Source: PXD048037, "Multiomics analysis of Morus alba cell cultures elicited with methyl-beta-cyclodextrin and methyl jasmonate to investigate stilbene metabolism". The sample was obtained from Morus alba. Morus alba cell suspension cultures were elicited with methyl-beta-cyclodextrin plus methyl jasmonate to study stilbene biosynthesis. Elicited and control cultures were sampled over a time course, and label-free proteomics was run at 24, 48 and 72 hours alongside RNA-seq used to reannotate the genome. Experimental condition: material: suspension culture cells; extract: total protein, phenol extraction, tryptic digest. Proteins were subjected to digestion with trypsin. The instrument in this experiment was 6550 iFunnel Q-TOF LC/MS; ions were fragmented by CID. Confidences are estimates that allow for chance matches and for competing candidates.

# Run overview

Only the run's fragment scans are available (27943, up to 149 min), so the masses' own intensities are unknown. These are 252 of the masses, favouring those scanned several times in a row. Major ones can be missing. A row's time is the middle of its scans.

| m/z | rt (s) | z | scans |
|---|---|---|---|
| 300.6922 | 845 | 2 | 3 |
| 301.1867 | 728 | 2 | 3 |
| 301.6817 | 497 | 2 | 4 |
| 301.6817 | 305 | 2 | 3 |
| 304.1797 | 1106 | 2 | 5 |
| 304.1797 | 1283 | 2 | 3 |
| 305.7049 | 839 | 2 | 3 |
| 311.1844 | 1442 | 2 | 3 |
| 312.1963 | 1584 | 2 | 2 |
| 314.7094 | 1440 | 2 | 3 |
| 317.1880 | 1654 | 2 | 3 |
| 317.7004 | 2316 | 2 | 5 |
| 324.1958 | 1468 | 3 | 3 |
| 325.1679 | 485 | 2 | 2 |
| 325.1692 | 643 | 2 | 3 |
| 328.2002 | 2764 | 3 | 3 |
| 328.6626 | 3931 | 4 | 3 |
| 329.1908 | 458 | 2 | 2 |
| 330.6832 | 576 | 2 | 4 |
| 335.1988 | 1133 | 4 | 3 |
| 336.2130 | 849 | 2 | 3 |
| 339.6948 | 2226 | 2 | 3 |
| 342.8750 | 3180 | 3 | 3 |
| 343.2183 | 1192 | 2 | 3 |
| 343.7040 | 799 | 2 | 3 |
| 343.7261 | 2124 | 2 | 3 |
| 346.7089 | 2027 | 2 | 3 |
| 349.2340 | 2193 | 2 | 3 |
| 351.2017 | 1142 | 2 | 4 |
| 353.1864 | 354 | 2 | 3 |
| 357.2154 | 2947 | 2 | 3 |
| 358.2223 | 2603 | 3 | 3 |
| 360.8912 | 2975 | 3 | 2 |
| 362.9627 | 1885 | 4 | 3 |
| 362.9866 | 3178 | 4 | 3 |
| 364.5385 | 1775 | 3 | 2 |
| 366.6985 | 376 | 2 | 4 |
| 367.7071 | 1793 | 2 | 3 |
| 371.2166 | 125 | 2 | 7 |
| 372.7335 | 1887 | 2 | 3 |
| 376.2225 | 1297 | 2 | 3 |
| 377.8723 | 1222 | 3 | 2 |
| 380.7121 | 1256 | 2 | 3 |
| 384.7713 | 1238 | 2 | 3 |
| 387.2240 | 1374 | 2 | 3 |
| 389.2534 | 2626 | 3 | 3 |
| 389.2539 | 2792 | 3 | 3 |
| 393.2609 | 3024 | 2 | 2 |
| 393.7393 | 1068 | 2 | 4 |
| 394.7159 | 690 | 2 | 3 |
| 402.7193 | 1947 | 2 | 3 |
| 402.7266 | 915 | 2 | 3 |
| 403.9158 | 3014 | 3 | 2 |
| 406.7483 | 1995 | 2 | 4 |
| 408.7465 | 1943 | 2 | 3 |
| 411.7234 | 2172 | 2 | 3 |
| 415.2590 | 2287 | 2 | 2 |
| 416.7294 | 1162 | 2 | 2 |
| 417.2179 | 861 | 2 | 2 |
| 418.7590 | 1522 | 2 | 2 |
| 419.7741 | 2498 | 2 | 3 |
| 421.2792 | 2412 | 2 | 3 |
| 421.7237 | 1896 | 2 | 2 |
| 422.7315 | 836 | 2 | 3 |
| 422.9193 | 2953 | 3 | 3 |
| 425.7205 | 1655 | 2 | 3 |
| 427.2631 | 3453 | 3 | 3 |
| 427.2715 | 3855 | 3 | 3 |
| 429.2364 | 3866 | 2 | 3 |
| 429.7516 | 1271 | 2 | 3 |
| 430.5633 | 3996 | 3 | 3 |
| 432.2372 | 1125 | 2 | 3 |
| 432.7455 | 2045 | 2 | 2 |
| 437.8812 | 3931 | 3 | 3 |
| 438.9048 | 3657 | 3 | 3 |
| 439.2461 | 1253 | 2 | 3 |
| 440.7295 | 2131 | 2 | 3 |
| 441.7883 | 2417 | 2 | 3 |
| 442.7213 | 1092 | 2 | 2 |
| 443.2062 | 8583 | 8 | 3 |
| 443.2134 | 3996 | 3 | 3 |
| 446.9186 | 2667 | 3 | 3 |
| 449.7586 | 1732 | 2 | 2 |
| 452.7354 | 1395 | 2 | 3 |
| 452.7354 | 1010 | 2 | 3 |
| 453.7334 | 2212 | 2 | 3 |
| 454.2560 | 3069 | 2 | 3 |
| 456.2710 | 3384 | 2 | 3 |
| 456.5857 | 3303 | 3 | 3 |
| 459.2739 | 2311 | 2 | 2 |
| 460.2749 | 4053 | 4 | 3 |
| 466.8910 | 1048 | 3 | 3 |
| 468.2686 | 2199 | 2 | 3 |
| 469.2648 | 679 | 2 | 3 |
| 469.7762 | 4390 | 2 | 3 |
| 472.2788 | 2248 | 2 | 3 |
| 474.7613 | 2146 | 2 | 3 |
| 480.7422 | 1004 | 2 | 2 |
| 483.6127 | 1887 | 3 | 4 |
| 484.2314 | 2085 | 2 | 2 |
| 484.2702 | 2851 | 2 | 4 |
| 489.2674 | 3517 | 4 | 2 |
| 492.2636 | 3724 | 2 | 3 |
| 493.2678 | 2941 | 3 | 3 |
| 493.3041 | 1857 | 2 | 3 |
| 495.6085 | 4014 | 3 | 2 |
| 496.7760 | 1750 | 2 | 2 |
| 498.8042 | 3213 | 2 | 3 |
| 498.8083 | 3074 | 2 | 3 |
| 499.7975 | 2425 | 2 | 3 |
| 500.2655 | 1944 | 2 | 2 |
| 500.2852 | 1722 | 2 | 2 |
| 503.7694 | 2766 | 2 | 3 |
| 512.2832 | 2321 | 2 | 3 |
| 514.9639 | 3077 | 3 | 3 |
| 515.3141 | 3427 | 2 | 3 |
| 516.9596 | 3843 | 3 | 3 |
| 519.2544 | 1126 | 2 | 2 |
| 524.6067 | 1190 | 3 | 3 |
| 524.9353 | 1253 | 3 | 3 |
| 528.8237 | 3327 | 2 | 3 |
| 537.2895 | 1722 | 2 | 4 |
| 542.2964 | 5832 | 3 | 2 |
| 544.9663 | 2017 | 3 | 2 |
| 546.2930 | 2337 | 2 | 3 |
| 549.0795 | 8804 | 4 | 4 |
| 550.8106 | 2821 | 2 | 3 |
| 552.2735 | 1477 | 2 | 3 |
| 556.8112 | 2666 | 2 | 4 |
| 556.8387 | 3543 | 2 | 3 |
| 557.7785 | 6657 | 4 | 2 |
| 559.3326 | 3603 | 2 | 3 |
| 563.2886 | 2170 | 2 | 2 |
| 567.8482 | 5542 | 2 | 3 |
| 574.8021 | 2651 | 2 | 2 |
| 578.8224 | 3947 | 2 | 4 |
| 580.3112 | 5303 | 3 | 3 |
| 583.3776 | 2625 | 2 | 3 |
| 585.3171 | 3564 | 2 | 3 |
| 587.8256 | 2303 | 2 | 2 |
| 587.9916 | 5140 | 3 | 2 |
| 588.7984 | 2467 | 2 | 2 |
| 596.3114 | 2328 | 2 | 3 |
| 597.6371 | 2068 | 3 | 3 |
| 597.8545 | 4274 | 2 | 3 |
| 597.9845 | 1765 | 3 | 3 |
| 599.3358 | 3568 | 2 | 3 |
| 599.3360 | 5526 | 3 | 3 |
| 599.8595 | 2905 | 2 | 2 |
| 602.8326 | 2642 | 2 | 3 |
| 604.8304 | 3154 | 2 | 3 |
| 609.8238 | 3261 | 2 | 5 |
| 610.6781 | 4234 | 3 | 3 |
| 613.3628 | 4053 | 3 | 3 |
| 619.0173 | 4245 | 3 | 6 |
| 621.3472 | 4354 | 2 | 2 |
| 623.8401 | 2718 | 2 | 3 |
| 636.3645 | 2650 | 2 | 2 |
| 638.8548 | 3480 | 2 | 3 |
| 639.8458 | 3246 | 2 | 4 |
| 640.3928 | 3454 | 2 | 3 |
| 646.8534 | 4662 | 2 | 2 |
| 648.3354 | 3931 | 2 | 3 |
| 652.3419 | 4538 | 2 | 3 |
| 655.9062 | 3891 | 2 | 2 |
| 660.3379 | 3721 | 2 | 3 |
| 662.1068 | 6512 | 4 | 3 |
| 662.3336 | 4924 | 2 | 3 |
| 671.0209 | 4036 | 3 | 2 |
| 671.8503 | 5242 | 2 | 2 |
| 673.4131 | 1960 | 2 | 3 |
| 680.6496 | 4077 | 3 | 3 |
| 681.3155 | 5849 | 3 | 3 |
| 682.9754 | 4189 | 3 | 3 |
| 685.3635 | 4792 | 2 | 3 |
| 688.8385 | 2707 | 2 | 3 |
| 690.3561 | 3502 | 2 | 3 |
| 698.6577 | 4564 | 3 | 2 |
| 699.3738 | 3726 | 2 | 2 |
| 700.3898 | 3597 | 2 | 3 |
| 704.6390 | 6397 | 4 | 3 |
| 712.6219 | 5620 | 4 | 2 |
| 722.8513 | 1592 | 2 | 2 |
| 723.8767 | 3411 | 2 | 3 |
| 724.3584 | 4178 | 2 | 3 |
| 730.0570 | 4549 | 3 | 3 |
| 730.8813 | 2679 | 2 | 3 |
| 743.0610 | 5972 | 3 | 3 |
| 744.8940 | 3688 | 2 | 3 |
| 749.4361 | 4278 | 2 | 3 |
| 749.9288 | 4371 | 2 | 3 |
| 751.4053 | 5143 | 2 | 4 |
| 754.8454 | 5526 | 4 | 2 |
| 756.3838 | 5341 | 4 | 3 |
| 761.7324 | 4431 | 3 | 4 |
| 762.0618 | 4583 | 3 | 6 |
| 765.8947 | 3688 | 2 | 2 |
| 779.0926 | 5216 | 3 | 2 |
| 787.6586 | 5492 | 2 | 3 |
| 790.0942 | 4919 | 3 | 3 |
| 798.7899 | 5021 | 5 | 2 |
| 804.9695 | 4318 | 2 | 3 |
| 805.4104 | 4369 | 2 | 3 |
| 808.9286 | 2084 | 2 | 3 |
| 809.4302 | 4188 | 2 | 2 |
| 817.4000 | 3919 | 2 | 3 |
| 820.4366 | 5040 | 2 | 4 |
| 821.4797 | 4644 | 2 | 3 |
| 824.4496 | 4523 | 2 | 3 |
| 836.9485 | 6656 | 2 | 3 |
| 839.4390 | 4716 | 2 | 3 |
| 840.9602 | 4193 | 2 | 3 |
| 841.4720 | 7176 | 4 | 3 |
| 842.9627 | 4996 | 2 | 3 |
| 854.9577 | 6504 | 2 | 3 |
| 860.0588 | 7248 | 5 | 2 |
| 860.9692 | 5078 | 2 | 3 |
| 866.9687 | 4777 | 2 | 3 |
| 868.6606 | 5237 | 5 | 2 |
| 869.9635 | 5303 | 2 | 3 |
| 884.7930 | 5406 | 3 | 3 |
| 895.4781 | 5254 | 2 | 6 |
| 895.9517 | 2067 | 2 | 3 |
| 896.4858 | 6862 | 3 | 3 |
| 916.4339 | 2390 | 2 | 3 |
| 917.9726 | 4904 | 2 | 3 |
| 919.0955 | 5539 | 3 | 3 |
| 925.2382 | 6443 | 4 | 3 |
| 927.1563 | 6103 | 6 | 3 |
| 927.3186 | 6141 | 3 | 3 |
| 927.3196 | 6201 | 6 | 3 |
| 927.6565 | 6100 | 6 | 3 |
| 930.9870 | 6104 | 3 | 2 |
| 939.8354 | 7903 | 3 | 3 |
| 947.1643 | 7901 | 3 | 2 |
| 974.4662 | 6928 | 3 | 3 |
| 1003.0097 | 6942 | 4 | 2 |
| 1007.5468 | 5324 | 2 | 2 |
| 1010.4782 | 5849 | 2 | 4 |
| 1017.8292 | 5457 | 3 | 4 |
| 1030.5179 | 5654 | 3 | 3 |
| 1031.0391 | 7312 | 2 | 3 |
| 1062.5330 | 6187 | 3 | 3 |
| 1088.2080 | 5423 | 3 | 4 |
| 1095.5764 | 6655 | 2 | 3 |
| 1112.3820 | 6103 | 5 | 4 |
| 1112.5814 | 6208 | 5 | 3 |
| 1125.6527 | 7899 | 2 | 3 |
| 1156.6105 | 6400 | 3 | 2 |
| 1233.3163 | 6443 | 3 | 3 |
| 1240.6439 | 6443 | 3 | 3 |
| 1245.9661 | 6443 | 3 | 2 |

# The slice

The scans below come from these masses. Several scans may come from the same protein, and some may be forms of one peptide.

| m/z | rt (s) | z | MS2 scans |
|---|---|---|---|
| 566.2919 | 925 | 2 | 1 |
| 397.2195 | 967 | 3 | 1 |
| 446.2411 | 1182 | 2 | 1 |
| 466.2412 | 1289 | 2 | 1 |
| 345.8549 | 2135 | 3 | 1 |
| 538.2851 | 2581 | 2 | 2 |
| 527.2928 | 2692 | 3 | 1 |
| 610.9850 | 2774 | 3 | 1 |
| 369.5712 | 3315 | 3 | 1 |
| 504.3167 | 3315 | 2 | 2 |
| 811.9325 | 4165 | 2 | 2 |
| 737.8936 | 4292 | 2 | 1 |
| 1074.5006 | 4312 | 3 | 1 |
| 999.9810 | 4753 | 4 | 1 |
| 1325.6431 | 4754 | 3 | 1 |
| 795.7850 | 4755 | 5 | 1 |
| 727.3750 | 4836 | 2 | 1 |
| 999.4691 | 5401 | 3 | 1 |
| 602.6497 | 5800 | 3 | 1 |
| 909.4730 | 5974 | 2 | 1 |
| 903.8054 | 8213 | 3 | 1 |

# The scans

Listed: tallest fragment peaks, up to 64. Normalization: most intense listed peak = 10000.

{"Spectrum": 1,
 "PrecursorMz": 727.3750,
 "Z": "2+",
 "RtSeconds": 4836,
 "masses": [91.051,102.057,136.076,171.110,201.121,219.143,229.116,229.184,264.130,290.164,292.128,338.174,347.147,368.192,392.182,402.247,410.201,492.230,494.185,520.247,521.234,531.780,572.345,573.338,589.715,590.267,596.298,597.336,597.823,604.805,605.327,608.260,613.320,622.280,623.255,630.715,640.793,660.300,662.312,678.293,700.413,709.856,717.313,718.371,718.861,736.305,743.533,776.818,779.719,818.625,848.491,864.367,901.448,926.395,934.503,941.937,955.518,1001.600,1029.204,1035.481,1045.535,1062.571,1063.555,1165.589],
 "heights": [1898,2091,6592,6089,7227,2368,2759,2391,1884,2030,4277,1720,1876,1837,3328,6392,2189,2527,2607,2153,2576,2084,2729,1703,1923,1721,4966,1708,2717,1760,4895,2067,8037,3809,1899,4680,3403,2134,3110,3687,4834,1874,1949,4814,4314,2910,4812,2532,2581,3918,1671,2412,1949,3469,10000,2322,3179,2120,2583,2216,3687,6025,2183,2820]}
Peptide candidates: {"DLYQSFQGLLNR": "99%"}
From: At4g15545-like C-terminal domain-containing protein (L484_016259, W9REQ7, Morus notabilis)
Peak annotations: 136.076 [Imm-Y]; 201.121 [a2]; 229.116 [b2]; 392.182 [b3]; 402.247 [y3]; 520.247 [b4]; 531.780 [y9^2]; 572.345 [y5]; 604.805 [y10-17^2]; 613.320 [y10^2]; 700.413 [y6]; 718.371 [precursor-18^2]; 718.861 [precursor-17^2]; 934.503 [y8]; 1035.481 [b9-17]; 1045.535 [y9-17]; 1062.571 [y9]; 1165.589 [b10]

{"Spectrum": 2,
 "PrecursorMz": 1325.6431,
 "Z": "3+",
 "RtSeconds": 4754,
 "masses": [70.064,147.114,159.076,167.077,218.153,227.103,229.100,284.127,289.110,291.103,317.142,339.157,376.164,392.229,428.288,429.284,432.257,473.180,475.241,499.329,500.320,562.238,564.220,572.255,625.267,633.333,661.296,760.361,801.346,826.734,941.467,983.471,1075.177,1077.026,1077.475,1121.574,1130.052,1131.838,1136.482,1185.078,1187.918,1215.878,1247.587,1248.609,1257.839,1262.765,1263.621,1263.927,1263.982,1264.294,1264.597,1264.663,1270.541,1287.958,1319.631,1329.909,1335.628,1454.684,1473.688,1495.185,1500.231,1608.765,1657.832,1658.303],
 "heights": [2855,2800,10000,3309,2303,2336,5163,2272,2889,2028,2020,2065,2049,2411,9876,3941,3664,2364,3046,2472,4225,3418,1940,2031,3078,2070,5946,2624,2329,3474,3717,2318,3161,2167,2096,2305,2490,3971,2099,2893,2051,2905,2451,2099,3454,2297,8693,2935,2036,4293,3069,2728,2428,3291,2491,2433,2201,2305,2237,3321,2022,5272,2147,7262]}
Peptide candidates: {"DAPMFVVGVNEHEYKPELNVVSNASC[Carbamidomethyl]TTNC[Carbamidomethyl]LAPLAK": "90%"}
From: Glyceraldehyde-3-phosphate dehydrogenase (L484_006912, W9SF99, Morus notabilis)
Peak annotations: 70.064 [Imm-P]; 147.114 [y1]; 159.076 [a2]; 218.153 [y2]; 284.127 [b3]; 428.288 [y4]; 475.241 [internal-PMFV]; 499.329 [y5]; 562.238 [b5]; 661.296 [b6]; 760.361 [b7]; 1077.026 [b19-17^2]; 1121.574 [y21-17^2]; 1130.052 [y21^2]; 1185.078 [y22-18^2]; 1248.609 [y11]; 1263.621 [y34^3]; 1319.631 [precursor-18^3]; 1335.628 [y12]; 1657.832 [y30^2]

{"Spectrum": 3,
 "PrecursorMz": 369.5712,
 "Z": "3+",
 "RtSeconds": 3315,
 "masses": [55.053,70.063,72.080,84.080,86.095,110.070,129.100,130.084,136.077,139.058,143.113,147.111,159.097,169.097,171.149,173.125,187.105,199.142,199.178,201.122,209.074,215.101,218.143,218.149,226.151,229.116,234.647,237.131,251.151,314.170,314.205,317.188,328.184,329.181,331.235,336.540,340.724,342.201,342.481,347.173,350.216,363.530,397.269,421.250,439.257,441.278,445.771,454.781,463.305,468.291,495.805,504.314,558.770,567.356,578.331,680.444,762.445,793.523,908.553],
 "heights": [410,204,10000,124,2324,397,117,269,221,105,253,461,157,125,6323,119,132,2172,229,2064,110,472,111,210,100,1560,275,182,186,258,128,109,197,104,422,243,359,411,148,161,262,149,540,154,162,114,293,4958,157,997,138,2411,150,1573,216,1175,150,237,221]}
Peptide candidates: {"VVDLIVHIAK": "99%"}
From: Glyceraldehyde-3-phosphate dehydrogenase (L484_006912, W9SF99, Morus notabilis)
Peak annotations: 72.080 [Imm-V]; 84.080 [Imm-K-17]; 86.095 [Imm-L/I]; 110.070 [Imm-H]; 130.084 [y1-17]; 147.111 [y1]; 171.149 [a2]; 187.105 [internal-VD-28]; 199.142 [b2]; 201.122 [y2-17]; 215.101 [internal-VD]; 218.149 [y2]; 229.116 [internal-DL]; 234.647 [y4^2]; 251.151 [internal-HI]; 314.170 [b3]; 314.205 [y3-17]; 328.184 [internal-VDL]; 331.235 [y3]; 340.724 [y6^2]; 342.201 [internal-DLI]; 350.216 [internal-IVH]; 397.269 [y7^2]; 445.771 [y8-18^2]; 454.781 [y8^2]; 468.291 [y4]; 495.805 [y9-17^2]; 504.314 [y9^2]; 567.356 [y5]; 680.444 [y6]; 793.523 [y7]; 908.553 [y8]

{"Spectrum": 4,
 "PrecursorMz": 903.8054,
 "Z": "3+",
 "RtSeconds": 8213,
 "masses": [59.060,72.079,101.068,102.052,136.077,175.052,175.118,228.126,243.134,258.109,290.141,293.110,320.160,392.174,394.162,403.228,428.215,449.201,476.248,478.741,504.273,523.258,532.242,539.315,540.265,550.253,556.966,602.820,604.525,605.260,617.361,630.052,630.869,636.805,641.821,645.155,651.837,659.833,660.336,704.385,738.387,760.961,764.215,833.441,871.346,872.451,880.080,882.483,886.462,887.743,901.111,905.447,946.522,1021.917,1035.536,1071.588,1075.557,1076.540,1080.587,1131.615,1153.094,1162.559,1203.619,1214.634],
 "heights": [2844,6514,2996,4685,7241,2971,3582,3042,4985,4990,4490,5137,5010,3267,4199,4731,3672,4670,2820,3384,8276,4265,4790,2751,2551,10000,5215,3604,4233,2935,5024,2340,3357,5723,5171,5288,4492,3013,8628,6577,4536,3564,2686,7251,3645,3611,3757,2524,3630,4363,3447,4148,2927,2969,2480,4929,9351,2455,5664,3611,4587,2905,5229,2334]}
Peptide candidates: {"GVYETPGGTILFTAVQELESLTLDR": "99%"}
From: argininosuccinate synthase (L484_002180, W9S1K2, Morus notabilis)
Peak annotations: 72.079 [Imm-V]; 136.077 [Imm-Y]; 175.118 [y1]; 290.141 [y2]; 320.160 [b3]; 394.162 [internal-YET]; 403.228 [y3]; 428.215 [internal-AVQE]; 449.201 [b4]; 504.273 [y4]; 532.242 [b5-18]; 539.315 [internal-PGGTIL]; 550.253 [b5]; 617.361 [y5]; 651.837 [y11^2]; 704.385 [y6]; 833.441 [y7]; 946.522 [y8]; 1071.588 [y20-18^2]; 1075.557 [y9]; 1080.587 [y20^2]; 1203.619 [y10]

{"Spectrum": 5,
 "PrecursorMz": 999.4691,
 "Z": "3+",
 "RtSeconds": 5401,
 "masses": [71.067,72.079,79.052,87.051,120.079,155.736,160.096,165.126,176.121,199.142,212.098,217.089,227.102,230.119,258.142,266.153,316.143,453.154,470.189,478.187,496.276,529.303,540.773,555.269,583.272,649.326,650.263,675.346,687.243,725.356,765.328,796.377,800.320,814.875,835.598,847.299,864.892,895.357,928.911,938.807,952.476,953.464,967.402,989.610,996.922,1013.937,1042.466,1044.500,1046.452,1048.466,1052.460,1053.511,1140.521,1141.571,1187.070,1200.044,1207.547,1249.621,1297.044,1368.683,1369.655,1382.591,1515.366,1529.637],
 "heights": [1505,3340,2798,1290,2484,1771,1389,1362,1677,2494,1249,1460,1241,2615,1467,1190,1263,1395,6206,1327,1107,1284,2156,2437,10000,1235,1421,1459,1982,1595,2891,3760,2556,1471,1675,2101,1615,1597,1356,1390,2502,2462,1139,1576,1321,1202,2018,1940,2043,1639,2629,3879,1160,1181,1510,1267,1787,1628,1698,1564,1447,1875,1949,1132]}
Peptide candidates: {"NPEEIPWGESGADFVVESTGVFTDK[Carbamyl]DK": "30%", "NPEEIPWGESGADFVVESTGVFTDKDK[Carbamyl]": "10%"}
Positional isomers that this scan does not fully resolve.
From: Glyceraldehyde-3-phosphate dehydrogenase (L484_006912, W9SF99, Morus notabilis), if the peptide is right
Peak annotations, assuming the first: 72.079 [Imm-V]; 120.079 [Imm-F]; 453.154 [b4-17]; 470.189 [b4]; 583.272 [b5]; 649.326 [y5]; 725.356 [y13-18^2]; 796.377 [y6]; 952.476 [y8]; 1052.460 [b9]; 1053.511 [y9]; 1207.547 [y22^2]; 1368.683 [y12]; 1382.591 [b13]; 1529.637 [b14]

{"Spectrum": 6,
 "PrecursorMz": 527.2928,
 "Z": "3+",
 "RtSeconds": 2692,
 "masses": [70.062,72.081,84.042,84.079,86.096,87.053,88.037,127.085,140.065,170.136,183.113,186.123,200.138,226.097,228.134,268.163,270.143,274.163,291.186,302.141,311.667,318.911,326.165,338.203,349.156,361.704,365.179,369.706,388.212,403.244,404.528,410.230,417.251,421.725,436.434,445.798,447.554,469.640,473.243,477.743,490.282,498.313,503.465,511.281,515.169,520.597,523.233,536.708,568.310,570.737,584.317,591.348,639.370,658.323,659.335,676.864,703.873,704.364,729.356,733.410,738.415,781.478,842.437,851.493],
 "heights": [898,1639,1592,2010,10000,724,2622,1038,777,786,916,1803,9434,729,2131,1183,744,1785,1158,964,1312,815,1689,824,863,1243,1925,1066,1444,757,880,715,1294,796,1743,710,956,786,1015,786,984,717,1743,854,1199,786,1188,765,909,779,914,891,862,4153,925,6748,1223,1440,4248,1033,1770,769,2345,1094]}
Peptide candidates: {"NLGKPVELAGQYYK": "90%"}
From: Imidazole glycerol phosphate synthase hisHF (L484_008077, W9R2X5, Morus notabilis)
Peak annotations: 70.062 [Imm-P]; 72.081 [Imm-V]; 86.096 [Imm-L/I]; 186.123 [internal-GK]; 200.138 [a2]; 228.134 [b2]; 365.179 [y6^2]; 369.706 [b7^2]; 417.251 [b8-18^2]; 421.725 [y7^2]; 473.243 [y3]; 490.282 [b10^2]; 584.317 [y10^2]; 658.323 [y5]; 676.864 [y12^2]; 729.356 [y6]; 733.410 [y13^2]; 738.415 [b7]; 842.437 [y7]; 851.493 [b8]

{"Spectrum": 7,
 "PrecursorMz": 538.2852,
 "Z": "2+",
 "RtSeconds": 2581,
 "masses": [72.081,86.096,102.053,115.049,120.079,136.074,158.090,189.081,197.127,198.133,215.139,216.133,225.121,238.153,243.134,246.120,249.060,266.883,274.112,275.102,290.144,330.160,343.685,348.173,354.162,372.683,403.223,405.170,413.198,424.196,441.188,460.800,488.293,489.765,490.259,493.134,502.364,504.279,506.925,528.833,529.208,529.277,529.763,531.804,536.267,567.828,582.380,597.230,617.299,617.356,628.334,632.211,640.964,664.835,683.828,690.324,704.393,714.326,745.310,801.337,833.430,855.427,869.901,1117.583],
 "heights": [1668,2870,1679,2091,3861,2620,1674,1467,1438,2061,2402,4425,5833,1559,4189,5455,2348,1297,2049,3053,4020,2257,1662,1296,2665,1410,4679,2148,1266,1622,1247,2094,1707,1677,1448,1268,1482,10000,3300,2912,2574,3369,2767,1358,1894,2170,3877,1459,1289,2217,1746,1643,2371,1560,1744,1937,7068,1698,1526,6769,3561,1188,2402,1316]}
Against scan 4, the neutral mass is about 1633.84 Da lighter. The peaks in common include scan 4's y2, y3, y4, y5, y6 and y7.
Peptide candidates: {"ELESLTLDR": "99%"}
From: argininosuccinate synthase (L484_002180, W9S1K2, Morus notabilis)
Peak annotations: 86.096 [Imm-L/I]; 102.053 [a1]; 158.090 [y1-17]; 215.139 [a2]; 225.121 [b2-18]; 243.134 [b2]; 290.144 [y2]; 354.162 [b3-18]; 403.223 [y3]; 441.188 [b4-18]; 504.279 [y4]; 529.277 [precursor-18^2]; 529.763 [precursor-17^2]; 617.356 [y5]; 704.393 [y6]; 833.430 [y7]

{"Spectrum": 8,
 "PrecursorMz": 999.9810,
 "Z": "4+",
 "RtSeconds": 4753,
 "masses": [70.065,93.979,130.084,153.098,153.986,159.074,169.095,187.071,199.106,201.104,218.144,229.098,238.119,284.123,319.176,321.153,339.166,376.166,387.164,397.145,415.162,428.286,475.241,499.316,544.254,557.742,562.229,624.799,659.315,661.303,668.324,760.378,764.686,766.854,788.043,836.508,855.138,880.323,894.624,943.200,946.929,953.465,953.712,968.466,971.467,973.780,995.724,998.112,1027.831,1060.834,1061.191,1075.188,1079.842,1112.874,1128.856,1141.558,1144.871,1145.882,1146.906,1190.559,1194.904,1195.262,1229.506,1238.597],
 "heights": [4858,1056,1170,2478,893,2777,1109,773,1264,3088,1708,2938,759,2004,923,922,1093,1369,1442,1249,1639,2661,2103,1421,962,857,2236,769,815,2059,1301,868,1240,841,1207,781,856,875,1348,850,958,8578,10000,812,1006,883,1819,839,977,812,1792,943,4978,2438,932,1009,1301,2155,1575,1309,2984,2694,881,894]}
Peptide candidates: {"DAPMFVVGVNEHEYKPELNVVSNASC[Carbamidomethyl]TTNC[Carbamidomethyl]LAPLAK with a sodium ion in place of a proton (+21.982 Da) (unlocalised)": "40%"}
From: Glyceraldehyde-3-phosphate dehydrogenase (L484_006912, W9SF99, Morus notabilis), if the peptide is right
Peak annotations: 70.065 [Imm-P]; 130.084 [y1-17]; 159.074 [a2]; 187.071 [b2]; 284.123 [b3]; 376.166 [internal-PMF]; 415.162 [b4]; 428.286 [y4]; 499.316 [y5]; 562.229 [b5]; 624.799 [y11^2]; 659.315 [y12-18^2]; 661.303 [b6]; 668.324 [y12^2]; 760.378 [b7]; 953.465 [y34^4]; 953.712 [y34^4 iso1]; 995.724 [precursor-17^4]; 1027.831 [y27^3]; 1060.834 [y28^3]; 1079.842 [y29^3]; 1112.874 [y30^3]; 1145.882 [y31^3]; 1190.559 [b32^3]; 1194.904 [y32^3]; 1238.597 [y33^3]

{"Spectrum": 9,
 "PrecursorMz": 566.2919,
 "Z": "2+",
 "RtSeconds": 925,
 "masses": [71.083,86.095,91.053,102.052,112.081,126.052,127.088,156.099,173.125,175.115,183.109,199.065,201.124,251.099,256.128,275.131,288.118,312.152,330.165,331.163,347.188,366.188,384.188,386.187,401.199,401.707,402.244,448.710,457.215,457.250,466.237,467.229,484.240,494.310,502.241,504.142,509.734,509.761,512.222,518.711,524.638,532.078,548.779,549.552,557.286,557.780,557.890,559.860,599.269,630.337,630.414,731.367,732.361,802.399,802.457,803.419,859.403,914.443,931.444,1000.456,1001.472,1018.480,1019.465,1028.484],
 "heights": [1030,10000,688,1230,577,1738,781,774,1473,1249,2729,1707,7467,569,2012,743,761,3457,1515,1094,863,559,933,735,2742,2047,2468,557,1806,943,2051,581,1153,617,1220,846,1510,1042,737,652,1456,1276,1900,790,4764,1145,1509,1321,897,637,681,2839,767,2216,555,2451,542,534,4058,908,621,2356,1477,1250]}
Peptide candidates: {"ISEATNNGGLR": "99%"}
From: argininosuccinate synthase (L484_002180, W9S1K2, Morus notabilis)
Peak annotations: 86.095 [Imm-L/I]; 173.125 [a2]; 175.115 [y1]; 183.109 [b2-18]; 201.124 [b2]; 288.118 [internal-SEA]; 312.152 [b3-18]; 330.165 [b3]; 366.188 [y7^2]; 401.199 [b4]; 401.707 [y8^2]; 402.244 [y4]; 457.215 [y9-18^2]; 466.237 [y9^2]; 484.240 [b5-18]; 502.241 [b5]; 557.286 [precursor-18^2]; 557.780 [precursor-17^2]; 599.269 [b6-17]; 630.337 [y6]; 731.367 [y7]; 802.399 [y8]; 914.443 [y9-17]; 931.444 [y9]; 1000.456 [y10-18]; 1001.472 [y10-17]; 1018.480 [y10]

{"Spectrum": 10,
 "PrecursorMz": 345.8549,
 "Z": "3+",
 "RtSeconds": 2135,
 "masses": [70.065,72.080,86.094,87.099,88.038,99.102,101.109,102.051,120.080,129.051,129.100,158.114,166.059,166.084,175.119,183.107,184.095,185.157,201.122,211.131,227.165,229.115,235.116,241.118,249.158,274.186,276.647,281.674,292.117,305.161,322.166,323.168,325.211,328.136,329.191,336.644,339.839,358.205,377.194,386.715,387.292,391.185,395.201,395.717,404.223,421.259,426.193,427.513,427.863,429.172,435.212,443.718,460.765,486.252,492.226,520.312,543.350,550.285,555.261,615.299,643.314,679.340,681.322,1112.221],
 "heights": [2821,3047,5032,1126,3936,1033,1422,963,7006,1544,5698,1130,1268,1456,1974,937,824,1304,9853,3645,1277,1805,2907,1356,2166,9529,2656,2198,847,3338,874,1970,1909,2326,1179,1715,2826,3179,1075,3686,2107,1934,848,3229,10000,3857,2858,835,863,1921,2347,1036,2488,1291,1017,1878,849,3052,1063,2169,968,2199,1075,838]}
Peptide candidates: {"DLKEEFVR": "99%"}
From: argininosuccinate synthase (L484_002180, W9S1K2, Morus notabilis)
Peak annotations: 72.080 [Imm-V]; 86.094 [Imm-L/I]; 87.099 [Imm-L/I iso1]; 88.038 [a1]; 101.109 [Imm-K]; 120.080 [Imm-F]; 175.119 [y1]; 201.122 [a2]; 211.131 [y3^2]; 229.115 [b2]; 235.116 [b4-17^2]; 274.186 [y2]; 404.223 [y6^2]; 421.259 [y3]; 460.765 [y7^2]; 486.252 [b4]; 615.299 [b5]; 679.340 [y5]

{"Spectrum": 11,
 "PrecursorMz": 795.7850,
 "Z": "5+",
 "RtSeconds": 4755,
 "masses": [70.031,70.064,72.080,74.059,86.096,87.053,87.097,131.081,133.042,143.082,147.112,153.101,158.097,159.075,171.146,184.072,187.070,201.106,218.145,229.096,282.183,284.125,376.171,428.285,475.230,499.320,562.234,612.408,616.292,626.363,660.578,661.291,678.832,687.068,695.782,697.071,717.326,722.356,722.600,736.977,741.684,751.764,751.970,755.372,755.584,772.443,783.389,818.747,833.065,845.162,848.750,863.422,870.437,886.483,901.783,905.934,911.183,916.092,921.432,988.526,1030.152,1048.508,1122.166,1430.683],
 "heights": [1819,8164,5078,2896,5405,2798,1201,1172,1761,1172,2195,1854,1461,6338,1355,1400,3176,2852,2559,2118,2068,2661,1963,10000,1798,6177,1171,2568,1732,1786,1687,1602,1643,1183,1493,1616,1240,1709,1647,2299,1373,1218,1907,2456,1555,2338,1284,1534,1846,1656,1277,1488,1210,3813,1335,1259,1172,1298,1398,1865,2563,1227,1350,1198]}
The same neutral mass as scan 2, in a different charge state and at about the same time. Shared peaks include scan 2's b3, b5, b6, y1, y4 and y5.
Peptide candidates: {"DAPMFVVGVNEHEYKPELNVVSNASC[Carbamidomethyl]TTNC[Carbamidomethyl]LAPLAK": "90%"}
From: Glyceraldehyde-3-phosphate dehydrogenase (L484_006912, W9SF99, Morus notabilis)
Peak annotations: 70.064 [Imm-P]; 72.080 [Imm-V]; 74.059 [y1^2]; 86.096 [Imm-L/I]; 87.097 [Imm-L/I iso1]; 133.042 [Imm-C(cam)]; 147.112 [y1]; 159.075 [a2]; 187.070 [b2]; 282.183 [internal-LAP]; 284.125 [b3]; 376.171 [internal-PMF]; 428.285 [y4]; 499.320 [y5]; 562.234 [b5]; 612.408 [y6]; 616.292 [y11-17^2]; 661.291 [b6]; 772.443 [y7]; 886.483 [y8]

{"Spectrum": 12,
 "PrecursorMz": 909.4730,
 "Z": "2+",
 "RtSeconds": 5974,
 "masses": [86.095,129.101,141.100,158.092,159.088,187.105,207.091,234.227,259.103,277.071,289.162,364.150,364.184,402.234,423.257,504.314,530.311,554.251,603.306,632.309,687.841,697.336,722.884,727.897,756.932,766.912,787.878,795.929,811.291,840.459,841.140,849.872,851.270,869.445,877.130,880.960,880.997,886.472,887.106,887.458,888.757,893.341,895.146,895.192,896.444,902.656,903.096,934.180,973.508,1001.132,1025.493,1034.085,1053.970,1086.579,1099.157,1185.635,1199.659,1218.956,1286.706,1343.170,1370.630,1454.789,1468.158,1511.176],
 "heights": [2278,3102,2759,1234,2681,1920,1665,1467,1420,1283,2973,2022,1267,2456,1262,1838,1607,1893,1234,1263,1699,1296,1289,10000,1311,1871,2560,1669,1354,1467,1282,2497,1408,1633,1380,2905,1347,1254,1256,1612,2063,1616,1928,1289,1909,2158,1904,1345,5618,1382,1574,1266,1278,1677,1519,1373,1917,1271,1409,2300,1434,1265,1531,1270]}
Peptide candidates: {"EFSPASLLSELNQIGGR": "99%"}
From: argininosuccinate synthase (L484_002180, W9S1K2, Morus notabilis)
Peak annotations: 86.095 [Imm-L/I]; 158.092 [y1-17]; 259.103 [b2-18]; 289.162 [y3]; 364.150 [b3]; 530.311 [y5]; 727.897 [y14^2]; 869.445 [y8-17]; 886.472 [y8]; 973.508 [y9]; 1086.579 [y10]; 1199.659 [y11]; 1286.706 [y12]; 1454.789 [y14]

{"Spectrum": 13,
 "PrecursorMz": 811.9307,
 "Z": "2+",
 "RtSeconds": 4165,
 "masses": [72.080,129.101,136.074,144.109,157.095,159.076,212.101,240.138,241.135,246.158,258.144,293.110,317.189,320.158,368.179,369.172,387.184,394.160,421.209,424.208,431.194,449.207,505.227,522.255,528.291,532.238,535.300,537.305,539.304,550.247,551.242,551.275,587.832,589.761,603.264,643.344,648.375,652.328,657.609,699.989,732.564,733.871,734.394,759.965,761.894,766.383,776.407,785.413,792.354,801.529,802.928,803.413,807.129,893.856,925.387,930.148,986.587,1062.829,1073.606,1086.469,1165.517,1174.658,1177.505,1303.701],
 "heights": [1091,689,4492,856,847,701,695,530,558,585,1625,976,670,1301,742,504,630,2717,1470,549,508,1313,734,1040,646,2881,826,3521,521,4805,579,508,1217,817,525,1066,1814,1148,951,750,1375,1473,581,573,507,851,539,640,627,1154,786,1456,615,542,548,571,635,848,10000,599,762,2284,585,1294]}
Peptide candidates: {"GVYETPGGTILFAAAR": "99%"}
From: argininosuccinate synthase (L484_002180, W9S1K2, Morus notabilis)
Peak annotations: 72.080 [Imm-V]; 129.101 [a2]; 136.074 [Imm-Y]; 157.095 [b2]; 159.076 [internal-GT]; 212.101 [internal-PGG]; 246.158 [y2]; 293.110 [internal-YE]; 317.189 [y3]; 320.158 [b3]; 394.160 [internal-YET]; 421.209 [a4]; 431.194 [b4-18]; 449.207 [b4]; 522.255 [a5]; 532.238 [b5-18]; 535.300 [y5]; 537.305 [y11^2]; 550.247 [b5]; 587.832 [y12^2]; 643.344 [y13-18^2]; 648.375 [y6]; 802.928 [precursor-18^2]; 803.413 [precursor-17^2]; 1073.606 [y11]; 1174.658 [y12]; 1303.701 [y13]

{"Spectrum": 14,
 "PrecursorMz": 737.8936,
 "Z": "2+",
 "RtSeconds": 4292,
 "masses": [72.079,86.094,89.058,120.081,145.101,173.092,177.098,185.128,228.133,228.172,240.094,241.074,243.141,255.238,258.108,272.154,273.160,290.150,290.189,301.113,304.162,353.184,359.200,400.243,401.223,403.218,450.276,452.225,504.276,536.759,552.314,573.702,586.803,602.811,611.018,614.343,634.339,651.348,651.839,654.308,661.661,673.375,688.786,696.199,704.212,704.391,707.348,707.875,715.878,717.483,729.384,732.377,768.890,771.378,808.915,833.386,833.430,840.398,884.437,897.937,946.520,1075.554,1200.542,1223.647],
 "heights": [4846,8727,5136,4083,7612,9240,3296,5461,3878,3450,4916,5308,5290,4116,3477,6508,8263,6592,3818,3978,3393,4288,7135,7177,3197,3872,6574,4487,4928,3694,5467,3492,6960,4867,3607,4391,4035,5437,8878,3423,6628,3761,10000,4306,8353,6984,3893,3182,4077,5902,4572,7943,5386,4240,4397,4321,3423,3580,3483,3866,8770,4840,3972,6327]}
Compared with scan 7, this peptide measures about 399.22 Da heavier. Recurring here: that scan's y2, y4, y6 and y7.
Peptide candidates: {"TAVQELESLTLDR": "99%"}
From: argininosuccinate synthase (L484_002180, W9S1K2, Morus notabilis)
Peak annotations: 72.079 [Imm-V]; 86.094 [Imm-L/I]; 173.092 [b2]; 290.150 [y2]; 504.276 [y4]; 651.839 [y11^2]; 704.391 [y6]; 729.384 [precursor-17^2]; 771.378 [b7]; 833.430 [y7]; 840.398 [b8-18]; 946.520 [y8]; 1075.554 [y9]

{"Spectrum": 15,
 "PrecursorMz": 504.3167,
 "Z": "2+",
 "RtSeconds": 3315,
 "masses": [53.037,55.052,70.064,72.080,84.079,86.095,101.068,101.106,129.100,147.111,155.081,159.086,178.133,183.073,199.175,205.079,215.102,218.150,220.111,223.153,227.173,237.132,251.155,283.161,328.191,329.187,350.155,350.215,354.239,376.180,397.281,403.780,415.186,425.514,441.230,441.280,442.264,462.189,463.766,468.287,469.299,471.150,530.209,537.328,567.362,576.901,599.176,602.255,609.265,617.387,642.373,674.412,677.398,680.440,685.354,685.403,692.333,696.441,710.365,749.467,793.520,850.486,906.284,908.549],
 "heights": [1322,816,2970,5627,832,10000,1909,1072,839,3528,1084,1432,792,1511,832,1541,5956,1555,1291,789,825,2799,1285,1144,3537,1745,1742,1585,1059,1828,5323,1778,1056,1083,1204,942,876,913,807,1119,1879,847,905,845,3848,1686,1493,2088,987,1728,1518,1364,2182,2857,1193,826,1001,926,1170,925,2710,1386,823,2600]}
Relative to scan 3, the neutral mass is about 99.07 Da lighter. Shared peaks include scan 3's y1, y2, y4, y5, y6, y7 and y8. Shifted by that mass: scan 3's b3 to 215.102 (b2 here).
Peptide candidates: {"VDLIVHIAK": "99%"}
From: Glyceraldehyde-3-phosphate dehydrogenase (L484_006912, W9SF99, Morus notabilis)
Peak annotations: 72.080 [Imm-V]; 84.079 [Imm-K-17]; 86.095 [Imm-L/I]; 101.106 [Imm-K]; 147.111 [y1]; 215.102 [b2]; 218.150 [y2]; 328.191 [b3]; 350.215 [internal-IVH]; 468.287 [y4]; 567.362 [y5]; 677.398 [b6]; 680.440 [y6]; 793.520 [y7]; 908.549 [y8]

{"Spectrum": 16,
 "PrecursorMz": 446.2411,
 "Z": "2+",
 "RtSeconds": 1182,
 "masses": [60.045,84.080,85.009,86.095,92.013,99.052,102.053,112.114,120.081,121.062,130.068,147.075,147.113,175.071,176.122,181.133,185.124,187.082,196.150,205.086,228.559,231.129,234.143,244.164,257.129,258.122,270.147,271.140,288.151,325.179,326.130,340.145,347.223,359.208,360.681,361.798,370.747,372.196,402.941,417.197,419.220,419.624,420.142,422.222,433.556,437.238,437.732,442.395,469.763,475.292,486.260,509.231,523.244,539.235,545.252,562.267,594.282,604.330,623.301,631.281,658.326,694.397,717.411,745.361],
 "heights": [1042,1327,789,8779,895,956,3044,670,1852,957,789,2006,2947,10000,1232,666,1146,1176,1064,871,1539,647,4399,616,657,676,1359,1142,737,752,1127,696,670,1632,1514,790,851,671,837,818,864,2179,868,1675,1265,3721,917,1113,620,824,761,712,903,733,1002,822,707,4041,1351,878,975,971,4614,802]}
Peptide candidates: {"SSLEQISK": "99%"}
From: Imidazole glycerol phosphate synthase hisHF (L484_008077, W9R2X5, Morus notabilis)
Peak annotations: 60.045 [a1]; 84.080 [Imm-K-17]; 86.095 [Imm-L/I]; 147.075 [a2]; 147.113 [y1]; 175.071 [b2]; 234.143 [y2]; 270.147 [b3-18]; 288.151 [b3]; 347.223 [y3]; 359.208 [y6^2]; 417.197 [b4]; 437.238 [precursor-18^2]; 437.732 [precursor-17^2]; 475.292 [y4]; 545.252 [b5]; 604.330 [y5]; 658.326 [b6]; 717.411 [y6]; 745.361 [b7]

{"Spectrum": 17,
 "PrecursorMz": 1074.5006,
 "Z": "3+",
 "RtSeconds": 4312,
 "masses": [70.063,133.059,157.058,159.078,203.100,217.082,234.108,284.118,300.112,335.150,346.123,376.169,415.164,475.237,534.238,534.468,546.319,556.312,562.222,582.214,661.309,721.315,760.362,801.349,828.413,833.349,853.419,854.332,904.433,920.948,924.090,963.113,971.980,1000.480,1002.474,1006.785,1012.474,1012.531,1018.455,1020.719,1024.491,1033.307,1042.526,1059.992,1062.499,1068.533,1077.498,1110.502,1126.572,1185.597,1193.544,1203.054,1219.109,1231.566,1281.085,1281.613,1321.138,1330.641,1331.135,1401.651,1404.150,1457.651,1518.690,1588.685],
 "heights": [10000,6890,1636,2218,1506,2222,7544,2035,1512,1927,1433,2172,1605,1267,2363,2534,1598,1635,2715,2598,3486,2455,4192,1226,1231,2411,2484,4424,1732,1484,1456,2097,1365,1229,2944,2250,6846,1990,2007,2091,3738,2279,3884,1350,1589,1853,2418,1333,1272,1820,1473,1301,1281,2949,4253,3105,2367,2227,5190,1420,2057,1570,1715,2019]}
Relative to scan 2, this peptide measures about 753.43 Da lighter. Recurring here: scan 2's b6 and b7. Moved by the same mass: scan 2's y12 to 582.214 (y5 here).
Peptide candidates: {"DAPMFVVGVNEHEYKPELNVVSNASC[Carbamidomethyl]TTN": "90%"}
From: Glyceraldehyde-3-phosphate dehydrogenase (L484_006912, W9SF99, Morus notabilis)
Peak annotations: 70.063 [Imm-P]; 133.059 [y1]; 159.078 [a2]; 203.100 [internal-TT]; 217.082 [y2-17]; 234.108 [y2]; 284.118 [b3]; 335.150 [y3]; 415.164 [b4]; 475.237 [internal-PMFV]; 534.238 [a5]; 562.222 [b5]; 582.214 [y5]; 661.309 [b6]; 760.362 [b7]; 854.332 [y8]; 1012.474 [b10-18]; 1203.054 [y21^2]; 1219.109 [b22-18^2]; 1231.566 [y22^2]; 1281.085 [y23^2]; 1330.641 [y24^2]; 1331.135 [y24^2 iso1]; 1404.150 [y25^2]; 1588.685 [b14]

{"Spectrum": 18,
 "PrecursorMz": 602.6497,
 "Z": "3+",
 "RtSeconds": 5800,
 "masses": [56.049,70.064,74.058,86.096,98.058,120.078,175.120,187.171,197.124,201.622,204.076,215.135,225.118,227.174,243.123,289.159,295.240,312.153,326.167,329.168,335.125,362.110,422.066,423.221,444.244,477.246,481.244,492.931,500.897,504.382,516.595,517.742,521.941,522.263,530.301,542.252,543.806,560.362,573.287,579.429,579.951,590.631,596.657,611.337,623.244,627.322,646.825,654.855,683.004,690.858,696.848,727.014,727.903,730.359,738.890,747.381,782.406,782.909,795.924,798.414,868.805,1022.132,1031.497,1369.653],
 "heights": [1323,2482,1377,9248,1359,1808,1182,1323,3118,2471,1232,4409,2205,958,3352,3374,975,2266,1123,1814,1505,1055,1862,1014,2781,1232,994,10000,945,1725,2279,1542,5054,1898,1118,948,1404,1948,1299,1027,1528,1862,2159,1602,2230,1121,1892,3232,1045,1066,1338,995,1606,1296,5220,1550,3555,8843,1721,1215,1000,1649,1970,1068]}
Peptide candidates: {"ELSPASLLSELNQIGGR with a sodium ion in place of a proton (+21.982 Da); the site is not settled": "40%"}
From: argininosuccinate synthase (L484_002180, W9S1K2, Morus notabilis), if the peptide is right
Peak annotations: 70.064 [Imm-P]; 86.096 [Imm-L/I]; 175.120 [y1]; 215.135 [a2]; 289.159 [y3]; 312.153 [b3-18]; 492.931 [y14^3]; 521.941 [y15^3]; 530.301 [y5]; 596.657 [precursor-18^3]; 611.337 [y11^2]; 627.322 [y6-17]; 654.855 [y12^2]; 738.890 [y14^2]; 782.406 [y15^2]; 1031.497 [b10-18]

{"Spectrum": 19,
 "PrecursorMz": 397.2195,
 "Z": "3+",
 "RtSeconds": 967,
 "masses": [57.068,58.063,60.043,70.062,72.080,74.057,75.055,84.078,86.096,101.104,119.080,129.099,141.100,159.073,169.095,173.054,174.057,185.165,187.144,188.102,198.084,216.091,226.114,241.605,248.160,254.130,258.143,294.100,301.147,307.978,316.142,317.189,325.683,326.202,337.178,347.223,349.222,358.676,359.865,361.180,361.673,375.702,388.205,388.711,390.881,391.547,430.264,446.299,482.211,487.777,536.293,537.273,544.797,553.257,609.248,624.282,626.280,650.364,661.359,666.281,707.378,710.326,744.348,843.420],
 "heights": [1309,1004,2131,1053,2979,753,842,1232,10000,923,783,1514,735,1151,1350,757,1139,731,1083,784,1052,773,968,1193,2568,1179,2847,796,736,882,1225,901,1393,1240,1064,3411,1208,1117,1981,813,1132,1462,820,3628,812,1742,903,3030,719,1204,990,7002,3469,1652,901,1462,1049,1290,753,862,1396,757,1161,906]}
Peptide candidates: {"TNDKGDLVVTK": "99%"}
From: Imidazole glycerol phosphate synthase hisHF (L484_008077, W9R2X5, Morus notabilis)
Peak annotations: 72.080 [Imm-V]; 86.096 [Imm-L/I]; 188.102 [a2]; 198.084 [b2-18]; 248.160 [y2]; 301.147 [internal-DKG]; 316.142 [b6^2]; 347.223 [y3]; 391.547 [precursor-17^3]; 430.264 [y8^2]; 446.299 [y4]; 487.777 [y9^2]; 536.293 [y10-17^2]; 544.797 [y10^2]; 744.348 [b7]; 843.420 [b8]

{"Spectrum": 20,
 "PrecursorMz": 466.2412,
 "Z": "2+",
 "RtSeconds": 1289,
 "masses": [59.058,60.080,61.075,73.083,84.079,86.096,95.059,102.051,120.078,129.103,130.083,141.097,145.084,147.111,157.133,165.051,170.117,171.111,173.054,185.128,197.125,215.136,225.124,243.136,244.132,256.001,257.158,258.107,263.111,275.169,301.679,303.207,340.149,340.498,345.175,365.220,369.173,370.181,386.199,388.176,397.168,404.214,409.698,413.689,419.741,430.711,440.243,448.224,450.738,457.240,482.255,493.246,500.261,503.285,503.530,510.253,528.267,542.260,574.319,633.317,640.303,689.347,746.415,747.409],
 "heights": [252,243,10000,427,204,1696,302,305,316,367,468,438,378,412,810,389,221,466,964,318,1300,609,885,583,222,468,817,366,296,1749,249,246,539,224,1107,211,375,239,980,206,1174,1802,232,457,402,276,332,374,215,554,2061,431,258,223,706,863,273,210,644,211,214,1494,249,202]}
Peptide candidates: {"ELDGLEQK": "99%"}
From: argininosuccinate synthase (L484_002180, W9S1K2, Morus notabilis)
Peak annotations: 86.096 [Imm-L/I]; 129.103 [y1-18]; 147.111 [y1]; 215.136 [a2]; 225.124 [b2-18]; 243.136 [b2]; 275.169 [y2]; 340.149 [b3-18]; 345.175 [y6^2]; 386.199 [y3-18]; 397.168 [b4-18]; 404.214 [y3]; 457.240 [precursor-18^2]; 510.253 [b5-18]; 528.267 [b5]; 574.319 [y5]; 689.347 [y6]

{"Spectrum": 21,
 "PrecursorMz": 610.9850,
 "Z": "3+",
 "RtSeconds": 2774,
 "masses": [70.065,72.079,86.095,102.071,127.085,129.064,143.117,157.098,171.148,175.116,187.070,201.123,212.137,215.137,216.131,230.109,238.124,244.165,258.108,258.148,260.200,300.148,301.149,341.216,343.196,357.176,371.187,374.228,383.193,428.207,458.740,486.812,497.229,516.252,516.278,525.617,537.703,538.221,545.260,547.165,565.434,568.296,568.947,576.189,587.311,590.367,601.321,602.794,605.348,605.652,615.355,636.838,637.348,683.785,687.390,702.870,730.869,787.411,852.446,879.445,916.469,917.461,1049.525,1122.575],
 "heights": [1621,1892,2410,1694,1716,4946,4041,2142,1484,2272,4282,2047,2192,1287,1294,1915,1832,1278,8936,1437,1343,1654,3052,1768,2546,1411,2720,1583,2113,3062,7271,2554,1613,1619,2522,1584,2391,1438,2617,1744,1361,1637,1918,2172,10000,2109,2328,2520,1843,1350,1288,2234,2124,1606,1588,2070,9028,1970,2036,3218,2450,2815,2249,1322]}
Peptide candidates: {"AGEIGMVSGIPQEHLHR": "99%"}
From: NADH dehydrogenase [ubiquinone] iron-sulfur protein 4, mitochondrial (L484_009380, W9RS61, Morus notabilis)
Peak annotations: 70.065 [Imm-P]; 72.079 [Imm-V]; 86.095 [Imm-L/I]; 129.064 [b2]; 175.116 [y1]; 230.109 [a3]; 258.108 [b3]; 343.196 [a4]; 357.176 [internal-GEIG]; 371.187 [b4]; 428.207 [b5]; 458.740 [y7^2]; 587.311 [y10^2]; 636.838 [y11^2]; 730.869 [y13^2]; 787.411 [y14^2]; 916.469 [y7]; 1122.575 [b12-18]

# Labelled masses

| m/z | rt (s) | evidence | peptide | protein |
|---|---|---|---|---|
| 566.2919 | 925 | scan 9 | ISEATNNGGLR | argininosuccinate synthase (W9S1K2) |
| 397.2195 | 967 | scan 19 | TNDKGDLVVTK | Imidazole glycerol phosphate synthase hisHF (W9R2X5) |
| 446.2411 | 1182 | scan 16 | SSLEQISK | Imidazole glycerol phosphate synthase hisHF (W9R2X5) |
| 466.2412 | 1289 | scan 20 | ELDGLEQK | argininosuccinate synthase (W9S1K2) |
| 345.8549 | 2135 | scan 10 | DLKEEFVR | argininosuccinate synthase (W9S1K2) |
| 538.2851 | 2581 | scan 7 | ELESLTLDR | argininosuccinate synthase (W9S1K2) |
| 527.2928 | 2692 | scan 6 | NLGKPVELAGQYYK | Imidazole glycerol phosphate synthase hisHF (W9R2X5) |
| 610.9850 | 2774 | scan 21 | AGEIGMVSGIPQEHLHR | NADH dehydrogenase [ubiquinone] iron-sulfur protein 4, mitochondrial (W9RS61) |
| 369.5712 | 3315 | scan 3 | VVDLIVHIAK | Glyceraldehyde-3-phosphate dehydrogenase (W9SF99) |
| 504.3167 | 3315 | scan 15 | VDLIVHIAK | Glyceraldehyde-3-phosphate dehydrogenase (W9SF99) |
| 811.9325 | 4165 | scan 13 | GVYETPGGTILFAAAR | argininosuccinate synthase (W9S1K2) |
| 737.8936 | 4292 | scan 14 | TAVQELESLTLDR | argininosuccinate synthase (W9S1K2) |
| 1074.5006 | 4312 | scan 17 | DAPMFVVGVNEHEYKPELNVVSNASC[Carbamidomethyl]TTN | Glyceraldehyde-3-phosphate dehydrogenase (W9SF99) |
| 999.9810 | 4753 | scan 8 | DAPMFVVGVNEHEYKPELNVVSNASC[Carbamidomethyl]TTNC[Carbamidomethyl]LAPLAK with a sodium ion in place of a proton (+21.982 Da); the site is not settled (only a guess) | Glyceraldehyde-3-phosphate dehydrogenase (W9SF99), if the peptide is right |
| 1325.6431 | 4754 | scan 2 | DAPMFVVGVNEHEYKPELNVVSNASC[Carbamidomethyl]TTNC[Carbamidomethyl]LAPLAK | Glyceraldehyde-3-phosphate dehydrogenase (W9SF99) |
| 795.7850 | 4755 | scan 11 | DAPMFVVGVNEHEYKPELNVVSNASC[Carbamidomethyl]TTNC[Carbamidomethyl]LAPLAK | Glyceraldehyde-3-phosphate dehydrogenase (W9SF99) |
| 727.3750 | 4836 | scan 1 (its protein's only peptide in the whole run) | DLYQSFQGLLNR | At4g15545-like C-terminal domain-containing protein (W9REQ7) (rests on one peptide) |
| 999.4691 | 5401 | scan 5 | NPEEIPWGESGADFVVESTGVFTDK[Carbamyl]DK (only a guess) | Glyceraldehyde-3-phosphate dehydrogenase (W9SF99), if the peptide is right |
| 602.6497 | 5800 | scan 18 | ELSPASLLSELNQIGGR with a sodium ion in place of a proton (+21.982 Da); the site is not settled (only a guess) | argininosuccinate synthase (W9S1K2), if the peptide is right |
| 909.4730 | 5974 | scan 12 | EFSPASLLSELNQIGGR | argininosuccinate synthase (W9S1K2) |
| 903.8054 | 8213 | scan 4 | GVYETPGGTILFTAVQELESLTLDR | argininosuccinate synthase (W9S1K2) |

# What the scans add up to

- Scans 2, 3, 11, 15 and 17: 4 peptides of Glyceraldehyde-3-phosphate dehydrogenase (L484_006912, W9SF99, Morus notabilis). These scans cover residues 141-176 and 338-347 of its 349 residues. Scans 5 and 8 may belong here too.
- Scans 4, 7, 9, 10, 12, 13, 14 and 20: 8 peptides of argininosuccinate synthase (L484_002180, W9S1K2, Morus notabilis). These scans cover residues 82-89, 246-262, 282-306, 514-524, 568-575 and 796-811 of its 925 residues. Scan 18 may belong here too.
- Scans 6, 16 and 19: 3 peptides of Imidazole glycerol phosphate synthase hisHF (L484_008077, W9R2X5, Morus notabilis). These scans cover residues 399-409, 426-439 and 535-542 of its 758 residues.